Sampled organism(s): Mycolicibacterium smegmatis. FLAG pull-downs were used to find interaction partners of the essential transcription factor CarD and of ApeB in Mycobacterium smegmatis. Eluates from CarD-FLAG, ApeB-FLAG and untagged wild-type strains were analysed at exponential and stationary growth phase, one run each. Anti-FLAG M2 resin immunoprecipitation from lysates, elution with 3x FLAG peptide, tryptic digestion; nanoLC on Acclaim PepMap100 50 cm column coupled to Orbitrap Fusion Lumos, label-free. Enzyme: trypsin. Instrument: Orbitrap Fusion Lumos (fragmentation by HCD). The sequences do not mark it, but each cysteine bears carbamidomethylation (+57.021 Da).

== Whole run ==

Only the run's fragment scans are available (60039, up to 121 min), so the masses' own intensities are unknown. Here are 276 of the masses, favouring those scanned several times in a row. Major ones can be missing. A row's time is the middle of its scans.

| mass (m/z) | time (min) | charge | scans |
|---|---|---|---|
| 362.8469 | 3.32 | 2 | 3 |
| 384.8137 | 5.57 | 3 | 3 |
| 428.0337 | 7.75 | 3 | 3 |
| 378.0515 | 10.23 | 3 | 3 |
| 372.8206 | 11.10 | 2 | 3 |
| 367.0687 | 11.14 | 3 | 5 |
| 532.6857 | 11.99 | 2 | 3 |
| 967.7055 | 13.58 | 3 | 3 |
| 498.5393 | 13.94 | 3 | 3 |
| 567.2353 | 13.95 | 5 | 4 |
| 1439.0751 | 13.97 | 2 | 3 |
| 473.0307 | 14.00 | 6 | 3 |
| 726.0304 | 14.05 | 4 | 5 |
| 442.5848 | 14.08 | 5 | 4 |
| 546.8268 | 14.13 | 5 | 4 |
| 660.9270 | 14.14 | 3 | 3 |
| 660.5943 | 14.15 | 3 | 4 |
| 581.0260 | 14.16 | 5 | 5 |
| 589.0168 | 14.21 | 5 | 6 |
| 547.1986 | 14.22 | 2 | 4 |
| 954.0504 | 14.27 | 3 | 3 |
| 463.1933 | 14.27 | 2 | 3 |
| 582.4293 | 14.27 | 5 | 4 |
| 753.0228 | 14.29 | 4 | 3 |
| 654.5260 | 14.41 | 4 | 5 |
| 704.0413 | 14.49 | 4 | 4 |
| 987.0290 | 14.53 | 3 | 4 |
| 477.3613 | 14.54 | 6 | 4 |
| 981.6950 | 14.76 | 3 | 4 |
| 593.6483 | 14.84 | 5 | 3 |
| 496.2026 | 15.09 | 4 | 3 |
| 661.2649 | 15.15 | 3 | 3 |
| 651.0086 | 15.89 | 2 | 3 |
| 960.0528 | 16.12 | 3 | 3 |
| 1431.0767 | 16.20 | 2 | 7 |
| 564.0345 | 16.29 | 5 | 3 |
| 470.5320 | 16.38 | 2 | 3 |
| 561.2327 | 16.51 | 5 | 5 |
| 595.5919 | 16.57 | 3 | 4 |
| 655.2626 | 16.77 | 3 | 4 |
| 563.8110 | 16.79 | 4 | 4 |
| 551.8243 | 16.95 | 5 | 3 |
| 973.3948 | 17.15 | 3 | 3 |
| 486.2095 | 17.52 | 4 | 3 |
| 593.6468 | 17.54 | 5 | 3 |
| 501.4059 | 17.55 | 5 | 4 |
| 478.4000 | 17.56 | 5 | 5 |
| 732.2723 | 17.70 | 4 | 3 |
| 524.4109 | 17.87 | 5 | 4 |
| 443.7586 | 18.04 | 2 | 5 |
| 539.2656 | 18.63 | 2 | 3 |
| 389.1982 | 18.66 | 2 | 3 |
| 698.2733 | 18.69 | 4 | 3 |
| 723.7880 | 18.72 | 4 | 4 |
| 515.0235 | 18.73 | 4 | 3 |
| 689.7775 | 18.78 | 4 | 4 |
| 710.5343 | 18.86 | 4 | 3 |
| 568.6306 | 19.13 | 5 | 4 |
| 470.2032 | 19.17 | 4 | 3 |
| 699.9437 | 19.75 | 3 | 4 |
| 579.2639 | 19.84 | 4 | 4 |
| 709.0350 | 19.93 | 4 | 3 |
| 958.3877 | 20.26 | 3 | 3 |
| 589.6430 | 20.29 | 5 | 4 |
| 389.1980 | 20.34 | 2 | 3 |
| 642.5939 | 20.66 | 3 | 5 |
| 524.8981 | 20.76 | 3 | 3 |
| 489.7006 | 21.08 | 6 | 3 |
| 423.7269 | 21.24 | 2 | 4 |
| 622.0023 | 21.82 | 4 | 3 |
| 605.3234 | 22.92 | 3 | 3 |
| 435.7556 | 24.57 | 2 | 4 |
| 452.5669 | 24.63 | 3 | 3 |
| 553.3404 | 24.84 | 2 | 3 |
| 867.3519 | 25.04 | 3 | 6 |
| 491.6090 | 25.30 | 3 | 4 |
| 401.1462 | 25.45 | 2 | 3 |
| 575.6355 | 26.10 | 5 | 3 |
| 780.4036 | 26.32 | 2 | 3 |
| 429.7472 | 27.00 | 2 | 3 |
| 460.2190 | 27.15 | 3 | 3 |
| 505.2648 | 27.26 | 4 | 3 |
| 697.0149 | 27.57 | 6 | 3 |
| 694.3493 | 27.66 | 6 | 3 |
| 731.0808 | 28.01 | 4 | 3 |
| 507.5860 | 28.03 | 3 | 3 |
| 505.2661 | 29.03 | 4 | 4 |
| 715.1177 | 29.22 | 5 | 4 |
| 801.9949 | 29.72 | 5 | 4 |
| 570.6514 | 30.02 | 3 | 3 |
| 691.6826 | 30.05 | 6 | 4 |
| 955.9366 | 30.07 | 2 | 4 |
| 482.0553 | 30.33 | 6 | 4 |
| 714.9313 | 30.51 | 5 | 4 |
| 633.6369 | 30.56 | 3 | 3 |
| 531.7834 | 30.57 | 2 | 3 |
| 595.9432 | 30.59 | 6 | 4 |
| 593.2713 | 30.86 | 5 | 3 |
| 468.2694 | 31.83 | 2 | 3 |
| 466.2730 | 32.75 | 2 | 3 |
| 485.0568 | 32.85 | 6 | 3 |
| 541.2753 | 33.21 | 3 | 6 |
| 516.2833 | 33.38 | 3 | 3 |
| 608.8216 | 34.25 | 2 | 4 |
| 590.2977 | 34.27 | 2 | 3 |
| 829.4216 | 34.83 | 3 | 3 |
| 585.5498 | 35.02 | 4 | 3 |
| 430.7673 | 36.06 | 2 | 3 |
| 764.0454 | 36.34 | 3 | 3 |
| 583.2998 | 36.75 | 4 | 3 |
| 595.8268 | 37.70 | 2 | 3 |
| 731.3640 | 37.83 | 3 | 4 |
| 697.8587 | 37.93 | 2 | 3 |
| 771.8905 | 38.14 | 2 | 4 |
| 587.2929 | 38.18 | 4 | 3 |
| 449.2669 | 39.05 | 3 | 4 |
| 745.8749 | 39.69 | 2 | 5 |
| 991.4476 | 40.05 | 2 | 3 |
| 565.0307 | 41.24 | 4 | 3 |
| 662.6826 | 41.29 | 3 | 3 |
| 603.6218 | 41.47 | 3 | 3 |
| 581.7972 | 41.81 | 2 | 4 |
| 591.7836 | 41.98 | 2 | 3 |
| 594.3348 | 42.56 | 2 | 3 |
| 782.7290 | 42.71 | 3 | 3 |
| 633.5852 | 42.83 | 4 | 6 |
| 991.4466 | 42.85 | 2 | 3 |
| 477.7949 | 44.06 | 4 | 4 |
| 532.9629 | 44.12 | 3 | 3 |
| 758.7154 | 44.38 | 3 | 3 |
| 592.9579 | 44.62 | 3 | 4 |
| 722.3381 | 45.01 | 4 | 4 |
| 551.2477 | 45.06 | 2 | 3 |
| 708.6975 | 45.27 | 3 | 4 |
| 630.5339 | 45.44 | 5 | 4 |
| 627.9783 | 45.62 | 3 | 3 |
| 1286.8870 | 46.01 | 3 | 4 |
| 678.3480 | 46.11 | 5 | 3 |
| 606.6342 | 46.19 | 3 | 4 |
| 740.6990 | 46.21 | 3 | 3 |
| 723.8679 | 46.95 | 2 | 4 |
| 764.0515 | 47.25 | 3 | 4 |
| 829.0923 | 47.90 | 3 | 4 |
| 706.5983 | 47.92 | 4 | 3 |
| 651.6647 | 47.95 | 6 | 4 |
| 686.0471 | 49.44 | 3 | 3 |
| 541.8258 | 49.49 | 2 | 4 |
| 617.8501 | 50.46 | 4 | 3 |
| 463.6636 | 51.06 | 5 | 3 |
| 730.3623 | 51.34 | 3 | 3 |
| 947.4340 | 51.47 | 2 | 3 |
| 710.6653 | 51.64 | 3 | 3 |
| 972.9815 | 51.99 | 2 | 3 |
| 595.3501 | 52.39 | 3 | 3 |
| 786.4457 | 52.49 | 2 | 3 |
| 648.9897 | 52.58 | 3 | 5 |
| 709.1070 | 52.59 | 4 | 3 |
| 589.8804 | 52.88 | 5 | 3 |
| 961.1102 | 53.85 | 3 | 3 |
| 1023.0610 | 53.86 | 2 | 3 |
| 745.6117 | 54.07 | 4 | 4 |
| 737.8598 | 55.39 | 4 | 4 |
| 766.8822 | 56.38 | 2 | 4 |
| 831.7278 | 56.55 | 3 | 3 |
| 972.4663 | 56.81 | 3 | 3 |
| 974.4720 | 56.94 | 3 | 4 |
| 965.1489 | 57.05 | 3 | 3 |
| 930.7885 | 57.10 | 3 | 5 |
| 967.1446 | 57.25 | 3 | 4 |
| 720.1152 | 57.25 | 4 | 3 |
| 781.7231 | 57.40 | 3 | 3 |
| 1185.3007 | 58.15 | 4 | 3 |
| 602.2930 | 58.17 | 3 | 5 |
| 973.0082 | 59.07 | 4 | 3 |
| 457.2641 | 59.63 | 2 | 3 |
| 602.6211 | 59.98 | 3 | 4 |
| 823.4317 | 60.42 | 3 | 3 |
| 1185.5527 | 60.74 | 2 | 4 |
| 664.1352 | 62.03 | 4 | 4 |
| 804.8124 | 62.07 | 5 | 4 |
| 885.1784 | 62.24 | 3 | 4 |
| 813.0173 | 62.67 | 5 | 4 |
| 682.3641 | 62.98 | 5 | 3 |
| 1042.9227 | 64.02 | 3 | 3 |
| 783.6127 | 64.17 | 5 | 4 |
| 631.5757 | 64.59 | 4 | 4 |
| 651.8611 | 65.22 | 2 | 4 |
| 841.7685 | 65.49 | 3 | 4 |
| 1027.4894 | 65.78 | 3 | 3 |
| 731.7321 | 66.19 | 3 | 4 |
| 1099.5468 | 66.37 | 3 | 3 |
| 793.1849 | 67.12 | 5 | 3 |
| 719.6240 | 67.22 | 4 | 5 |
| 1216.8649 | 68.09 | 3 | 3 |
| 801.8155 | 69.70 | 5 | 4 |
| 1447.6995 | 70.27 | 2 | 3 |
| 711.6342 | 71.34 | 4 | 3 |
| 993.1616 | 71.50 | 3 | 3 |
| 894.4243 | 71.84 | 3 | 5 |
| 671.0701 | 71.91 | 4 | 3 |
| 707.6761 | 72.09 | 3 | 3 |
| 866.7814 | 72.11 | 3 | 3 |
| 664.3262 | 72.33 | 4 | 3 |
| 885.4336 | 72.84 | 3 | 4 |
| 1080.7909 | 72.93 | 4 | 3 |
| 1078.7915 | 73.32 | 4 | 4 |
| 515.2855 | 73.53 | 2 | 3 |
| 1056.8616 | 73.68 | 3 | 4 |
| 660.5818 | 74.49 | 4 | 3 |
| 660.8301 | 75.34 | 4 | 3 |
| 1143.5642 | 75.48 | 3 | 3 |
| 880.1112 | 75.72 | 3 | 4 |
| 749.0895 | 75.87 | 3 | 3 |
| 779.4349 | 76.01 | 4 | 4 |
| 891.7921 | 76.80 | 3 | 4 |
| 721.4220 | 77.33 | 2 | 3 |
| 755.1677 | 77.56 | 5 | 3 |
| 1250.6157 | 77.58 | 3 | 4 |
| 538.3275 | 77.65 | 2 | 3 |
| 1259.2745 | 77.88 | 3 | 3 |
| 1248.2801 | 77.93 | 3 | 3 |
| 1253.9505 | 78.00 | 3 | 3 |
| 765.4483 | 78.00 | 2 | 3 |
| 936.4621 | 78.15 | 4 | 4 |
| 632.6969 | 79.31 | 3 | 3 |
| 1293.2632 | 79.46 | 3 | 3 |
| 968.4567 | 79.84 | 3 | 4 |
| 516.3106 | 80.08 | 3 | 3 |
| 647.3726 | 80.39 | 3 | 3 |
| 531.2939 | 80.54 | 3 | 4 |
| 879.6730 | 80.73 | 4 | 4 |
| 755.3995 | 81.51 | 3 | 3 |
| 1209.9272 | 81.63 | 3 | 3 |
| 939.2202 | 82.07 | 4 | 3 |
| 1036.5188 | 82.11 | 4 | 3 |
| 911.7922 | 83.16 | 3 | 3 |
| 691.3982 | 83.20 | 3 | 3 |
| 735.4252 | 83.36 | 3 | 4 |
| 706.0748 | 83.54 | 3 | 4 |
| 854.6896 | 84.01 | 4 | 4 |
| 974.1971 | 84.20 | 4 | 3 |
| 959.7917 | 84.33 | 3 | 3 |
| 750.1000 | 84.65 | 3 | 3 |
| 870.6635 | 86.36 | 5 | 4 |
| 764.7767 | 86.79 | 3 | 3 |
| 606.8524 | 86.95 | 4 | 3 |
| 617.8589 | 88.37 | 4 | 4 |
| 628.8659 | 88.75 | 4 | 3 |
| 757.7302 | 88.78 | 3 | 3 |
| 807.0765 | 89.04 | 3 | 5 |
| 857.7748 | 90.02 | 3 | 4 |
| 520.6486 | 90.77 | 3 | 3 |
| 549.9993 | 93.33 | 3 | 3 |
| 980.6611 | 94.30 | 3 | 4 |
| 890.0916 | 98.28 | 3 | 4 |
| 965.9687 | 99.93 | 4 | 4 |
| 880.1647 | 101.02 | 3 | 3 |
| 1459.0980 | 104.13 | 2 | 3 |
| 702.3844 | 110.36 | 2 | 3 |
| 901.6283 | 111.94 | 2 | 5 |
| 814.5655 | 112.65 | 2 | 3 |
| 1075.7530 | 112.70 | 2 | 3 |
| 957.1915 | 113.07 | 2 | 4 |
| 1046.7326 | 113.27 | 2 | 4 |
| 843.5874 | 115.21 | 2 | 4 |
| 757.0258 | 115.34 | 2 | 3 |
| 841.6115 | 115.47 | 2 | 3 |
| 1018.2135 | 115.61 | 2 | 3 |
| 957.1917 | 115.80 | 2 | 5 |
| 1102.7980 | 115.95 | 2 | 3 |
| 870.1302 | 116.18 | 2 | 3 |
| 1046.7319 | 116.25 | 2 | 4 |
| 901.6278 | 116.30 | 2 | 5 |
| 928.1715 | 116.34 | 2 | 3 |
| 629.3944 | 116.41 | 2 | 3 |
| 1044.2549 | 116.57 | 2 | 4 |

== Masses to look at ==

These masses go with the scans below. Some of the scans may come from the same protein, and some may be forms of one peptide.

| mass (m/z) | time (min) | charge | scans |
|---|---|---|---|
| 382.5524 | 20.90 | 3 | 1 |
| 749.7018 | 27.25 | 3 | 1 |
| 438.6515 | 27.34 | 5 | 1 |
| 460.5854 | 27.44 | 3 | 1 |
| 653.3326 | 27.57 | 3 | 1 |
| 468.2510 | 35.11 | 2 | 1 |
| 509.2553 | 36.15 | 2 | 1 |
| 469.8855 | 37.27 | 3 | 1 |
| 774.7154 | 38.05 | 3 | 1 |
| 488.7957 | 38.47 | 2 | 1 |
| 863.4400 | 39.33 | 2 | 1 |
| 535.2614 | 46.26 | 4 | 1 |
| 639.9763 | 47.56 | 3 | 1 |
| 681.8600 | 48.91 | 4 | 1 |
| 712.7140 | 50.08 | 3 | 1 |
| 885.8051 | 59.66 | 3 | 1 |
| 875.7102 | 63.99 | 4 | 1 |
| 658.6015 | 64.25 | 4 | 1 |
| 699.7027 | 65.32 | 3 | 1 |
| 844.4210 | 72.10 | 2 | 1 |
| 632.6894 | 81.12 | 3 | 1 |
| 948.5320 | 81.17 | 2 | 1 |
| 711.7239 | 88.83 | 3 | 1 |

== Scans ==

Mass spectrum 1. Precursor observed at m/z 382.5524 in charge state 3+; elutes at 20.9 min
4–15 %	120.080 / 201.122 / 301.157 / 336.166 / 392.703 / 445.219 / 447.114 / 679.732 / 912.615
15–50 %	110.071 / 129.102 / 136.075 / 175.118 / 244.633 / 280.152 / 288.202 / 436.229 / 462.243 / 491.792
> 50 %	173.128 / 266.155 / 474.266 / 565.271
Proposed sequence: YARAPIGELR (confidence 98%)
Fragment ions: 136.075 -> imm(Y), 175.118 -> y1, 280.152 -> b5^2+, 288.202 -> y2, 445.219 -> b4-NH3, 462.243 -> b4, 474.266 -> y4, 491.792 -> y9^2+

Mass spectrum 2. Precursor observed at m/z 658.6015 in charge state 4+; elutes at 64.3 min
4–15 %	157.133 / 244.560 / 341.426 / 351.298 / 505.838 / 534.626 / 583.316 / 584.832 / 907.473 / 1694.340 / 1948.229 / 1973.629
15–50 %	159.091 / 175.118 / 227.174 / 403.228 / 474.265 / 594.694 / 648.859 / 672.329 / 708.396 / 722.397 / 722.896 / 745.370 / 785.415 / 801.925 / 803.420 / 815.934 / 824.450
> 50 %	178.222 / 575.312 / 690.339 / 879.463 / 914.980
Proposed sequence: LLVFHGGPPHLQFWQALDTALDR (confidence 99%)
Fragment ions: 159.091 -> imm(W), 175.118 -> y1, 227.174 -> b2, 403.228 -> y3, 474.265 -> y4, 575.312 -> y5, 584.832 -> b11^2+, 648.859 -> b12^2+, 672.329 -> y6-H2O, 690.339 -> y6, 722.397 -> b13^2+, 722.896 -> b13^2+ iso1, 785.415 -> y7-H2O, 803.420 -> y7, 879.463 -> b15^2+, 914.980 -> b16^2+

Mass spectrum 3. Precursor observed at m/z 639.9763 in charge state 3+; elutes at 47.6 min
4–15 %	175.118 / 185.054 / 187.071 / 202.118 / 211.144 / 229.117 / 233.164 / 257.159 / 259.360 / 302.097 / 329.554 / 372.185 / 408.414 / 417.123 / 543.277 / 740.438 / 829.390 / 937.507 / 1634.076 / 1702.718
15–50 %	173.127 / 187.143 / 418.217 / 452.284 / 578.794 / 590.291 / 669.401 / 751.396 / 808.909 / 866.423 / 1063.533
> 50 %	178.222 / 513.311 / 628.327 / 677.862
Proposed sequence: ADDDFVVAPGERLDWGR (confidence 99%)
Fragment ions: 175.118 -> y1, 187.071 -> b2, 229.117 -> int(LD), 302.097 -> b3, 417.123 -> b4, 418.217 -> y3, 543.277 -> y9^2+, 578.794 -> y10^2+, 628.327 -> y11^2+, 677.862 -> y12^2+, 751.396 -> y13^2+, 808.909 -> y14^2+, 866.423 -> y15^2+

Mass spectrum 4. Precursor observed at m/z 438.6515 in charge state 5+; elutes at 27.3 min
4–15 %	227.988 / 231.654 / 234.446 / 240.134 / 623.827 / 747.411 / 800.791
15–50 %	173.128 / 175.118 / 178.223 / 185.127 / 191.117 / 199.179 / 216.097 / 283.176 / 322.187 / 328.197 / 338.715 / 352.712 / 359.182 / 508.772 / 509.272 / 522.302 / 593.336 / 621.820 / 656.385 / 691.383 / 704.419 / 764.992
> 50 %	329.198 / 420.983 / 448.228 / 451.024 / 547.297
Proposed sequence: THRVPLIIGTNKHEASLFR (confidence 90%)
Fragment ions: 175.118 -> y1, 322.187 -> y2, 352.712 -> b6^2+, 522.302 -> y4, 593.336 -> y5, 621.820 -> y11-NH3^2+, 704.419 -> b6

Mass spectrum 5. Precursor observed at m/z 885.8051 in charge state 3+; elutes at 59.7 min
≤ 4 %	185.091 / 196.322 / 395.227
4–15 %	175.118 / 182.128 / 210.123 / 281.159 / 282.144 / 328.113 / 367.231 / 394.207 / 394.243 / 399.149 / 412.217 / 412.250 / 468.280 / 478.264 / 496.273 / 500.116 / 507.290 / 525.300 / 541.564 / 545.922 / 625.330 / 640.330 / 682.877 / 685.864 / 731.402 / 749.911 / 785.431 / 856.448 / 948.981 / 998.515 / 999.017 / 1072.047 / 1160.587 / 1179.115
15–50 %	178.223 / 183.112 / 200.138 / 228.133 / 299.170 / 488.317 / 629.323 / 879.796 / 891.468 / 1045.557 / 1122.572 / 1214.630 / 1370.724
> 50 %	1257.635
Proposed sequence: QVALTFVDPDAKLPDSQVQDILSR (confidence 99%)
Fragment ions: 175.118 -> y1, 200.138 -> a2, 210.123 -> b2-H2O, 228.133 -> b2, 281.159 -> b3-H2O, 282.144 -> b3-NH3, 299.170 -> b3, 328.113 -> int(DPD), 394.243 -> b4-H2O, 395.227 -> b4-NH3, 399.149 -> int(DPDA), 412.217 -> int(PDAK), 412.250 -> b4, 488.317 -> y4, 496.273 -> b5-NH3, 525.300 -> int(PDAKL), 629.323 -> y11^2+, 685.864 -> y12^2+, 731.402 -> y6, 749.911 -> y13^2+, 785.431 -> y14^2+, 856.448 -> b8-H2O, 879.796 -> precursor-H2O^3+, 891.468 -> y16^2+, 948.981 -> y17^2+, 998.515 -> y18^2+, 999.017 -> y18^2+ iso1, 1045.557 -> y9, 1072.047 -> y19^2+, 1122.572 -> y20^2+, 1160.587 -> y10, 1179.115 -> y21^2+, 1214.630 -> y22^2+, 1257.635 -> y11, 1370.724 -> y12

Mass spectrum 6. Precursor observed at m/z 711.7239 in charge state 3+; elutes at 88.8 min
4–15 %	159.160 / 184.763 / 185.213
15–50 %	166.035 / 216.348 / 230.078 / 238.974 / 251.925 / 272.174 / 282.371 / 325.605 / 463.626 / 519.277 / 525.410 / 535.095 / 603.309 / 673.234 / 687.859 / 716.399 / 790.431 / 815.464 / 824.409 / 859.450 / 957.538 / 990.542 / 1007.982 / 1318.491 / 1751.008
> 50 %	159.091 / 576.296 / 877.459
Proposed sequence: AAPTQYLLVWISTLGTVDGK (confidence 90%)
Fragment ions: 159.091 -> imm(W), 519.277 -> y5, 576.296 -> y6, 603.309 -> int(PTQYL), 716.399 -> int(PTQYLL), 790.431 -> y8, 859.450 -> y9-H2O, 877.459 -> y9, 957.538 -> b9, 990.542 -> y10

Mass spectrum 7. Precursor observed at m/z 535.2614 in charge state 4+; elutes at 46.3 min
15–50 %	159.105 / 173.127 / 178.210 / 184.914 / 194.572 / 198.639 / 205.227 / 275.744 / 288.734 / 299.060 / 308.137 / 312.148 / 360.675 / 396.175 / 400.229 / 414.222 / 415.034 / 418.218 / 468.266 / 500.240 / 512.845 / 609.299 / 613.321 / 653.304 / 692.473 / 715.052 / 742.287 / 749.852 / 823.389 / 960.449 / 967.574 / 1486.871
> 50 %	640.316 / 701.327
Proposed sequence: WRAPEPPASWHDVFDATR (confidence 90%)
Fragment ions: 312.148 -> b5-NH3^2+, 360.675 -> b6-NH3^2+, 414.222 -> b3, 500.240 -> y13^3+, 609.299 -> y5, 640.316 -> b5, 701.327 -> y12^2+, 749.852 -> y13^2+, 823.389 -> y7, 960.449 -> y8

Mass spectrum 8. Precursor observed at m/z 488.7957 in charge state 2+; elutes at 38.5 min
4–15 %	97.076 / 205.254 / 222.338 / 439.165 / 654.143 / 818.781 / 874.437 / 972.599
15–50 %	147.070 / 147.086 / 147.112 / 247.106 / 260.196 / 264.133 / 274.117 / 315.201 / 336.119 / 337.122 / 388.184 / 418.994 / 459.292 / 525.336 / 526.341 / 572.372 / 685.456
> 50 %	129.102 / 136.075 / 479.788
Proposed sequence: QYLLAQLK (confidence 95%)
Fragment ions: 129.102 -> y1-H2O, 136.075 -> imm(Y), 147.112 -> y1, 260.196 -> y2, 264.133 -> a2, 274.117 -> b2-H2O, 388.184 -> b3-NH3, 459.292 -> y4, 479.788 -> precursor-H2O^2+, 572.372 -> y5, 685.456 -> y6

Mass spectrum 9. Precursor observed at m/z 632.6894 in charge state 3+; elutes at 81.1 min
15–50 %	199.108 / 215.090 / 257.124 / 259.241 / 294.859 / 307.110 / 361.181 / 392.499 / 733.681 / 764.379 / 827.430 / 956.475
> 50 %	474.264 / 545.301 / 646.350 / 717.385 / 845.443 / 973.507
Proposed sequence: SAPTLLNLLQQATAIADR (confidence 90%)
Fragment ions: 199.108 -> int(PT), 257.124 -> int(QQ), 361.181 -> y3, 474.264 -> y4, 545.301 -> y5, 646.350 -> y6, 717.385 -> y7, 827.430 -> y8-H2O, 845.443 -> y8, 956.475 -> y9-NH3, 973.507 -> y9

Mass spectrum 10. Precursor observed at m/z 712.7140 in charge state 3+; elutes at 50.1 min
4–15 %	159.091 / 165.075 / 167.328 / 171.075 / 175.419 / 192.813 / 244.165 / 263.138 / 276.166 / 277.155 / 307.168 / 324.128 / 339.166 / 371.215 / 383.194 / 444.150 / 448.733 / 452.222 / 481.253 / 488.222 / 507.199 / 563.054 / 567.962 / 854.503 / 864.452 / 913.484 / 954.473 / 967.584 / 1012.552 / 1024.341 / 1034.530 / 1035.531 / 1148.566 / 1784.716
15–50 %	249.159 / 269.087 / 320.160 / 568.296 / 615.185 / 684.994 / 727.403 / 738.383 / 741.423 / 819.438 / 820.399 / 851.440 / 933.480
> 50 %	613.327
Proposed sequence: LGAAHATELPYVWGNLAAGPK (confidence 90%)
Fragment ions: 159.091 -> imm(W), 244.165 -> y2, 448.733 -> y9-NH3^2+, 481.253 -> b10^2+, 727.403 -> y8, 864.452 -> b9, 913.484 -> y9, 1012.552 -> y10

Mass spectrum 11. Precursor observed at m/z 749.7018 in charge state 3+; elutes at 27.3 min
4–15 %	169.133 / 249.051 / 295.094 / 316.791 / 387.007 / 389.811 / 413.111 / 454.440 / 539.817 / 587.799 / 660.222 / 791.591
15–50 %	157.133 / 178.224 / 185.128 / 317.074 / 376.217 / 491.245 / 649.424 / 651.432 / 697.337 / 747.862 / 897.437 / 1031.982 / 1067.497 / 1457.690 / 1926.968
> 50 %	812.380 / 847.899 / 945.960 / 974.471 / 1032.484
Proposed sequence: IADGPVAETGYGPVRGTDDGTAK (confidence 99%)
Fragment ions: 157.133 -> a2, 185.128 -> b2, 376.217 -> y4, 491.245 -> y5, 697.337 -> y14^2+, 747.862 -> y15^2+, 812.380 -> y16^2+, 847.899 -> y17^2+, 897.437 -> y18^2+, 945.960 -> y19^2+, 974.471 -> y20^2+, 1031.982 -> y21^2+, 1032.484 -> y21^2+ iso1, 1067.497 -> y22^2+

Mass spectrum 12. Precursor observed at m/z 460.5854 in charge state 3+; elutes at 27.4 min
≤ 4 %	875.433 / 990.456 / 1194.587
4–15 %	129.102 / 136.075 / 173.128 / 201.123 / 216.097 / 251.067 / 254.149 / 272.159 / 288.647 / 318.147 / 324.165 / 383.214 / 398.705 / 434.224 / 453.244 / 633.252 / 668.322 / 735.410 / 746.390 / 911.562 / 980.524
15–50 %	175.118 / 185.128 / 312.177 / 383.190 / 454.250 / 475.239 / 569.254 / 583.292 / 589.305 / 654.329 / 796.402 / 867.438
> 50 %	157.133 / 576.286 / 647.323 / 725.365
Proposed sequence: AIQSLAAAAEAAHR (confidence 98%)
Fragment ions: 157.133 -> a2, 173.128 -> int(SL-CO), 175.118 -> y1, 185.128 -> b2, 201.123 -> int(SL), 216.097 -> int(QS), 254.149 -> int(SLA-H2O), 272.159 -> int(SLA), 312.177 -> y2, 383.190 -> b4-NH3, 383.214 -> y3, 398.705 -> y8^2+, 434.224 -> y9^2+, 454.250 -> y4, 583.292 -> y5, 589.305 -> y12-H2O^2+, 654.329 -> y6, 725.365 -> y7, 796.402 -> y8, 867.438 -> y9, 980.524 -> y10
Likely co-fragmented peptide: M[Oxidation]GLADEVATYHR (3+, m/z 460.22): 318.147 -> b3, 475.239 -> y3, 576.286 -> y4, 633.252 -> b6, 647.323 -> y5, 746.390 -> y6, 875.433 -> y7, 990.456 -> y8

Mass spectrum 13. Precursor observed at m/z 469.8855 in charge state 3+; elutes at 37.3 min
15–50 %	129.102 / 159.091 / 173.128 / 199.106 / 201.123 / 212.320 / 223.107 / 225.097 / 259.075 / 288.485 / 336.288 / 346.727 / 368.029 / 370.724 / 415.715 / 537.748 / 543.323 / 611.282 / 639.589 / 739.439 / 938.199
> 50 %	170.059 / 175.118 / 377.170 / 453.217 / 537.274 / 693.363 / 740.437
Proposed sequence: WFDEHGVNFTR (confidence 98%)
Fragment ions: 159.091 -> imm(W), 175.118 -> y1, 415.715 -> y7^2+, 537.274 -> y4, 537.748 -> y9^2+, 611.282 -> y10^2+, 693.363 -> y6

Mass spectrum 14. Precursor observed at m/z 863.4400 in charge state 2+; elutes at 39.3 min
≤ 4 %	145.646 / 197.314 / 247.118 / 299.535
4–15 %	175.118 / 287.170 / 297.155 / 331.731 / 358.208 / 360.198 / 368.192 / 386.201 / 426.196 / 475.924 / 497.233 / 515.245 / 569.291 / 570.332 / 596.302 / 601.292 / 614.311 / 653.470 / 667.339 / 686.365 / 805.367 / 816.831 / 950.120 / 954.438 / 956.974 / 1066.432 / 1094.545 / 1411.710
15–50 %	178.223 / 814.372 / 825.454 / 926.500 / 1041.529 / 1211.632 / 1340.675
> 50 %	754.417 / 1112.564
Proposed sequence: GGSLAEVADTAPSPIGGAR (confidence 99%)
Fragment ions: 175.118 -> y1, 297.155 -> b4-H2O, 358.208 -> a5, 360.198 -> y4, 368.192 -> b5-H2O, 386.201 -> b5, 497.233 -> b6-H2O, 515.245 -> b6, 570.332 -> y6, 596.302 -> b7-H2O, 614.311 -> b7, 667.339 -> b8-H2O, 754.417 -> y8, 825.454 -> y9, 926.500 -> y10, 1041.529 -> y11, 1094.545 -> y12-H2O, 1112.564 -> y12, 1211.632 -> y13, 1340.675 -> y14, 1411.710 -> y15

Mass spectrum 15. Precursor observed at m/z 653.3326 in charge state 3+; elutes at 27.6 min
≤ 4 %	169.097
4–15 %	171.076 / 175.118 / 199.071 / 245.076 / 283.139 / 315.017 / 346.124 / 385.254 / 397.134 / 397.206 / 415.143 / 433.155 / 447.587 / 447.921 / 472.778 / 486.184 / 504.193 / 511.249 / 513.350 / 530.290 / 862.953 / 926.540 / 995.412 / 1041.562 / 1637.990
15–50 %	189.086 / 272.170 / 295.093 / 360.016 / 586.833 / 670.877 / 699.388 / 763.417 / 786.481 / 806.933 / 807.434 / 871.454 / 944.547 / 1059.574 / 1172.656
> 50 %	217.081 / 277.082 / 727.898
Proposed sequence: TDESAGGPALDGTATTKLPR (confidence 99%)
Fragment ions: 169.097 -> int(PA), 175.118 -> y1, 189.086 -> a2, 199.071 -> b2-H2O, 217.081 -> b2, 245.076 -> int(DE), 272.170 -> y2, 283.139 -> int(AGGP), 346.124 -> b3, 385.254 -> y3, 397.206 -> int(PALD), 415.143 -> b4-H2O, 433.155 -> b4, 472.778 -> y9^2+, 486.184 -> b5-H2O, 504.193 -> b5, 513.350 -> y4, 530.290 -> y10^2+, 586.833 -> y11^2+, 670.877 -> y13^2+, 699.388 -> y14^2+, 727.898 -> y15^2+, 763.417 -> y16^2+, 786.481 -> y7, 806.933 -> y17^2+, 807.434 -> y17^2+ iso1, 871.454 -> y18^2+, 926.540 -> y9-H2O, 944.547 -> y9, 1041.562 -> y10-H2O, 1059.574 -> y10, 1172.656 -> y11

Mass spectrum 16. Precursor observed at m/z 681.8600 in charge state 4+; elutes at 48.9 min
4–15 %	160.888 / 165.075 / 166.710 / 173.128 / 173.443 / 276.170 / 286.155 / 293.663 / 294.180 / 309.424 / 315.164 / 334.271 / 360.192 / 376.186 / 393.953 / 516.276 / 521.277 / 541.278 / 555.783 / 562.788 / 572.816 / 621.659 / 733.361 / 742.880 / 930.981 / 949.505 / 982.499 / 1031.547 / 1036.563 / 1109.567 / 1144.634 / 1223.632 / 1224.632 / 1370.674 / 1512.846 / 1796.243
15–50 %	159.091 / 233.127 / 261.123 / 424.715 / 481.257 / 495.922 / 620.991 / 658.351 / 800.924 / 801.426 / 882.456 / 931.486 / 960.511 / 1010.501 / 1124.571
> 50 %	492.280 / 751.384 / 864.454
Proposed sequence: LGAAHATELPYVWGNLAAGPKDPTFK (confidence 90%)
Fragment ions: 159.091 -> imm(W), 233.127 -> int(PY-CO), 261.123 -> int(PY), 276.170 -> y2-H2O, 286.155 -> int(VW), 294.180 -> y2, 360.192 -> int(PYV), 376.186 -> b8^2+, 481.257 -> b10^2+, 492.280 -> y4, 516.276 -> y10^2+, 521.277 -> b6, 562.788 -> b11^2+, 572.816 -> y11^2+, 620.991 -> y17^3+, 658.351 -> y13^2+, 733.361 -> b8-H2O, 742.880 -> y14-NH3^2+, 800.924 -> y15^2+, 801.426 -> y15^2+ iso1, 864.454 -> b9, 882.456 -> y16^2+, 930.981 -> y17^2+, 931.486 -> y17^2+ iso1, 960.511 -> y9, 1031.547 -> y10, 1124.571 -> b11, 1144.634 -> y11, 1223.632 -> b12, 1224.632 -> b12 iso1

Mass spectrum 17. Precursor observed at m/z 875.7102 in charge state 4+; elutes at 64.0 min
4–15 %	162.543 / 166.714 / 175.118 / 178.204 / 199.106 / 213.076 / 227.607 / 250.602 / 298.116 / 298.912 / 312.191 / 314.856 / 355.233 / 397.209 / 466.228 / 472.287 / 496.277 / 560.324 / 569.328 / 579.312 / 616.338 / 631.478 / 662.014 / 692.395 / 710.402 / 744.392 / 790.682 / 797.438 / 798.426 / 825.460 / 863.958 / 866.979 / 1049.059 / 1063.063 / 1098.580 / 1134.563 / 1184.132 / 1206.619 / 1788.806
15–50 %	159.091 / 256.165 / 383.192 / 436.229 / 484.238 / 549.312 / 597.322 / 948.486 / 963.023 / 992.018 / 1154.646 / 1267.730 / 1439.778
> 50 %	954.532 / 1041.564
Proposed sequence: AALVIDKQDKTVTDLDQQLQAAWGDQVLNFR (confidence 90%)
Fragment ions: 159.091 -> imm(W), 175.118 -> y1, 256.165 -> b3, 355.233 -> b4, 436.229 -> y3, 466.228 -> y8-NH3^2+, 549.312 -> y4, 692.395 -> b13^2+, 797.438 -> b15-H2O^2+, 863.958 -> b16^2+, 948.486 -> y8, 954.532 -> b9, 992.018 -> b18^2+, 1134.563 -> y9
Likely co-fragmented peptide: TPLGDILSPLQGSPLSR (2+, m/z 875.99): 199.106 -> b2, 312.191 -> b3, 472.287 -> y4, 484.238 -> b5, 597.322 -> b6, 616.338 -> y6, 710.402 -> b7, 744.392 -> y7, 1041.564 -> y10, 1154.646 -> y11, 1267.730 -> y12, 1439.778 -> y14

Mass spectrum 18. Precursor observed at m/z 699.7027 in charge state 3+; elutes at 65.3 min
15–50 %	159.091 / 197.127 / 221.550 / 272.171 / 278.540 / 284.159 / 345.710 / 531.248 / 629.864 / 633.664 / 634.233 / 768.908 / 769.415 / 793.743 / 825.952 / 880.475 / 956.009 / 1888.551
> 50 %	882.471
Proposed sequence: WFNLYDEATRVPFVIAR (confidence 90%)
Fragment ions: 159.091 -> imm(W), 197.127 -> int(VP), 629.864 -> y11^2+, 768.908 -> y13^2+, 769.415 -> y13^2+ iso1, 882.471 -> y15^2+, 956.009 -> y16^2+

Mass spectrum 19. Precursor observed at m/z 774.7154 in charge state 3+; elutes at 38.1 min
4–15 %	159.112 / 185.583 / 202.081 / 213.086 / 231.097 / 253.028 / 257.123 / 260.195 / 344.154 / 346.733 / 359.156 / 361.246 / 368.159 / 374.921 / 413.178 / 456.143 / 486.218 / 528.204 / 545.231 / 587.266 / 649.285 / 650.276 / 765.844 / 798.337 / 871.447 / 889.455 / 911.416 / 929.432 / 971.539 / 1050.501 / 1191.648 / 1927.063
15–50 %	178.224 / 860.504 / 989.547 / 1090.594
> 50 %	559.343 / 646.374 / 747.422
Proposed sequence: AANSNSPSSLSDTTELTSPTTLK (confidence 99%)
Fragment ions: 202.081 -> int(NS), 213.086 -> int(TE-H2O), 231.097 -> int(TE), 257.123 -> b3, 260.195 -> y2, 344.154 -> b4, 359.156 -> int(SPSS), 361.246 -> y3, 528.204 -> b6-NH3, 545.231 -> b6, 559.343 -> y5, 587.266 -> int(PSSLSD), 646.374 -> y6, 747.422 -> y7, 798.337 -> b9-H2O, 860.504 -> y8, 889.455 -> y17^2+, 911.416 -> b10-H2O, 929.432 -> b10, 971.539 -> y9-H2O, 989.547 -> y9, 1090.594 -> y10, 1191.648 -> y11

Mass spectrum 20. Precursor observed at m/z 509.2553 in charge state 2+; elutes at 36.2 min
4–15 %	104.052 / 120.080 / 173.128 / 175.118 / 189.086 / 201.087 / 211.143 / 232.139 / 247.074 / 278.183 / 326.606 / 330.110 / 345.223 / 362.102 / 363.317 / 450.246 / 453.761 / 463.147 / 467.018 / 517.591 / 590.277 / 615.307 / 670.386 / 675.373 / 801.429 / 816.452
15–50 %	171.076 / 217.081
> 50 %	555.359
Proposed sequence: TDMDPLIGR (confidence 99%)
Fragment ions: 104.052 -> imm(M), 175.118 -> y1, 189.086 -> a2, 211.143 -> int(PL), 217.081 -> b2, 232.139 -> y2, 247.074 -> int(DM), 278.183 -> y5^2+, 330.110 -> b3-H2O, 345.223 -> y3, 362.102 -> int(DMD), 463.147 -> b4, 555.359 -> y5, 670.386 -> y6, 801.429 -> y7

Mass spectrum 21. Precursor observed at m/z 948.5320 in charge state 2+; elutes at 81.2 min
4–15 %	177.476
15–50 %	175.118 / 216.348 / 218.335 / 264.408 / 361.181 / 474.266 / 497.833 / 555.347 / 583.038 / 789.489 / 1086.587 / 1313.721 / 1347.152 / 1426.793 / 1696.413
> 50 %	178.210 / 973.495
Same neutral mass as scan 9, in a different charge state and at about the same time. Shared peaks include that scan's y3, y4 and y9.
Proposed sequence: SAPTLLNLLQQATAIADR (confidence 90%)
Fragment ions: 175.118 -> y1, 361.181 -> y3, 474.266 -> y4, 973.495 -> y9, 1086.587 -> y10, 1313.721 -> y12, 1426.793 -> y13

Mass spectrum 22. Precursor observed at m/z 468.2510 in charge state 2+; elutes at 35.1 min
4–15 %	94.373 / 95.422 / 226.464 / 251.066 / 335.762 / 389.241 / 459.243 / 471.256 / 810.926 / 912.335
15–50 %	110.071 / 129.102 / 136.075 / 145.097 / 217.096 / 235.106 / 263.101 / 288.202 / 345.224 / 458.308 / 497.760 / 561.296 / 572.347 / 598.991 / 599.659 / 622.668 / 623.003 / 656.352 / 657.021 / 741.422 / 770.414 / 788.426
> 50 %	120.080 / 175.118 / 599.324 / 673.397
Proposed sequence: FDTNLGLR (confidence 99%)
Fragment ions: 120.080 -> imm(F), 175.118 -> y1, 235.106 -> a2, 263.101 -> b2, 288.202 -> y2, 345.224 -> y3, 458.308 -> y4, 459.243 -> precursor-H2O^2+, 572.347 -> y5, 673.397 -> y6, 770.414 -> y7-H2O, 788.426 -> y7

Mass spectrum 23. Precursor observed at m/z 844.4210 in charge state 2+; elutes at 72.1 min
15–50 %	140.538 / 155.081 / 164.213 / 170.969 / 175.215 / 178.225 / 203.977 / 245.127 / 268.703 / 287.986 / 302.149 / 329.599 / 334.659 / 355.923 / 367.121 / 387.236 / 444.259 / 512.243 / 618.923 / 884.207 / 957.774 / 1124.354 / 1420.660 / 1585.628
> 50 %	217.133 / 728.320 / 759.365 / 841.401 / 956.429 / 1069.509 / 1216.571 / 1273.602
Proposed sequence: LGPFGFLDLSEYSSR (confidence 99%)
Fragment ions: 155.081 -> int(GP), 245.127 -> y2-NH3, 302.149 -> int(GPF), 512.243 -> y4, 728.320 -> y6, 759.365 -> y13^2+, 841.401 -> y7, 956.429 -> y8, 1069.509 -> y9, 1216.571 -> y10, 1273.602 -> y11, 1420.660 -> y12

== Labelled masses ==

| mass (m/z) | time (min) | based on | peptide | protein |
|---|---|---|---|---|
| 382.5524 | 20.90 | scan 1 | YARAPIGELR | Carboxylic ester hydrolase (A0QYI2) |
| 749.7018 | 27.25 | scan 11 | IADGPVAETGYGPVRGTDDGTAK | Carboxylic ester hydrolase (A0QYI2) |
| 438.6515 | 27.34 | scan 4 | THRVPLIIGTNKHEASLFR | Carboxylic ester hydrolase (A0QYI2) |
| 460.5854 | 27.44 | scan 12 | AIQSLAAAAEAAHR | Integral membrane protein MviN, putative (A0R7I5) |
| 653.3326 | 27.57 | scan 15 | TDESAGGPALDGTATTKLPR | Integral membrane protein MviN, putative (A0R7I5) |
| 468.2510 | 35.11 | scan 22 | FDTNLGLR | Carboxylic ester hydrolase (A0QYI2) |
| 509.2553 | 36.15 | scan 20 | TDMDPLIGR | Pyrimidine permease RutG (A0QQM7) |
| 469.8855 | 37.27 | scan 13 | WFDEHGVNFTR | Sulfatase (I7G571) |
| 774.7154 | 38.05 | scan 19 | AANSNSPSSLSDTTELTSPTTLK | Integral membrane protein MviN, putative (A0R7I5) |
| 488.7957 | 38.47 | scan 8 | QYLLAQLK | Sulfatase (I7G571) |
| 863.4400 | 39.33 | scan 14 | GGSLAEVADTAPSPIGGAR | Integral membrane protein MviN, putative (A0R7I5) |
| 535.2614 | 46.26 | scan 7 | WRAPEPPASWHDVFDATR | Carboxylic ester hydrolase (A0QYI2) |
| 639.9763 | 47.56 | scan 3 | ADDDFVVAPGERLDWGR | Pyrimidine permease RutG (A0QQM7) |
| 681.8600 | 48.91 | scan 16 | LGAAHATELPYVWGNLAAGPKDPTFK | Carboxylic ester hydrolase (A0QYI2) |
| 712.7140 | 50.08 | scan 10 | LGAAHATELPYVWGNLAAGPK | Carboxylic ester hydrolase (A0QYI2) |
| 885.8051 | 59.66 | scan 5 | QVALTFVDPDAKLPDSQVQDILSR | Integral membrane protein MviN, putative (A0R7I5) |
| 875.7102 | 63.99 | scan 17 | AALVIDKQDKTVTDLDQQLQAAWGDQVLNFR | Carboxylic ester hydrolase (A0QYI2) |
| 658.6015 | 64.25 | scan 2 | LLVFHGGPPHLQFWQALDTALDR | Integral membrane protein MviN, putative (A0R7I5) |
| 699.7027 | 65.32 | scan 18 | WFNLYDEATRVPFVIAR | Sulfatase (I7G571) |
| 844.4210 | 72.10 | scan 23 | LGPFGFLDLSEYSSR | Carboxylic ester hydrolase (A0QYI2) |
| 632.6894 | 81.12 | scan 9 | SAPTLLNLLQQATAIADR | Integral membrane protein MviN, putative (A0R7I5) |
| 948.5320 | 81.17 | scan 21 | SAPTLLNLLQQATAIADR | Integral membrane protein MviN, putative (A0R7I5) |
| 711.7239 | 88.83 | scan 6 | AAPTQYLLVWISTLGTVDGK | Integral membrane protein MviN, putative (A0R7I5) |

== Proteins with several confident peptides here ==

- Scans 1, 4, 7, 10, 11, 16, 17, 22 and 23: 9 peptides of Carboxylic ester hydrolase (MSMEG_3667, A0QYI2). These scans cover residues 7-29, 36-63, 146-160, 164-171, 310-328, 420-445 and 490-520 of its 520 residues.
- Scans 2, 5, 6, 9, 12, 14, 15, 19 and 21: 8 peptides of Integral membrane protein MviN, putative (MSMEG_6929, A0R7I5). These scans cover residues 639-658, 742-788, 822-854, 959-976, 1150-1172 and 1183-1202 of its 1216 residues.
- Scans 3 and 20: 2 peptides of Pyrimidine permease RutG (MSMEG_0810, A0QQM7). These scans cover residues 13-29 and 258-266 of its 431 residues.
- Scans 8, 13 and 18: 3 peptides of Sulfatase (MSMEI_1248, I7G571). These scans cover residues 39-49, 343-359 and 557-564 of its 586 residues.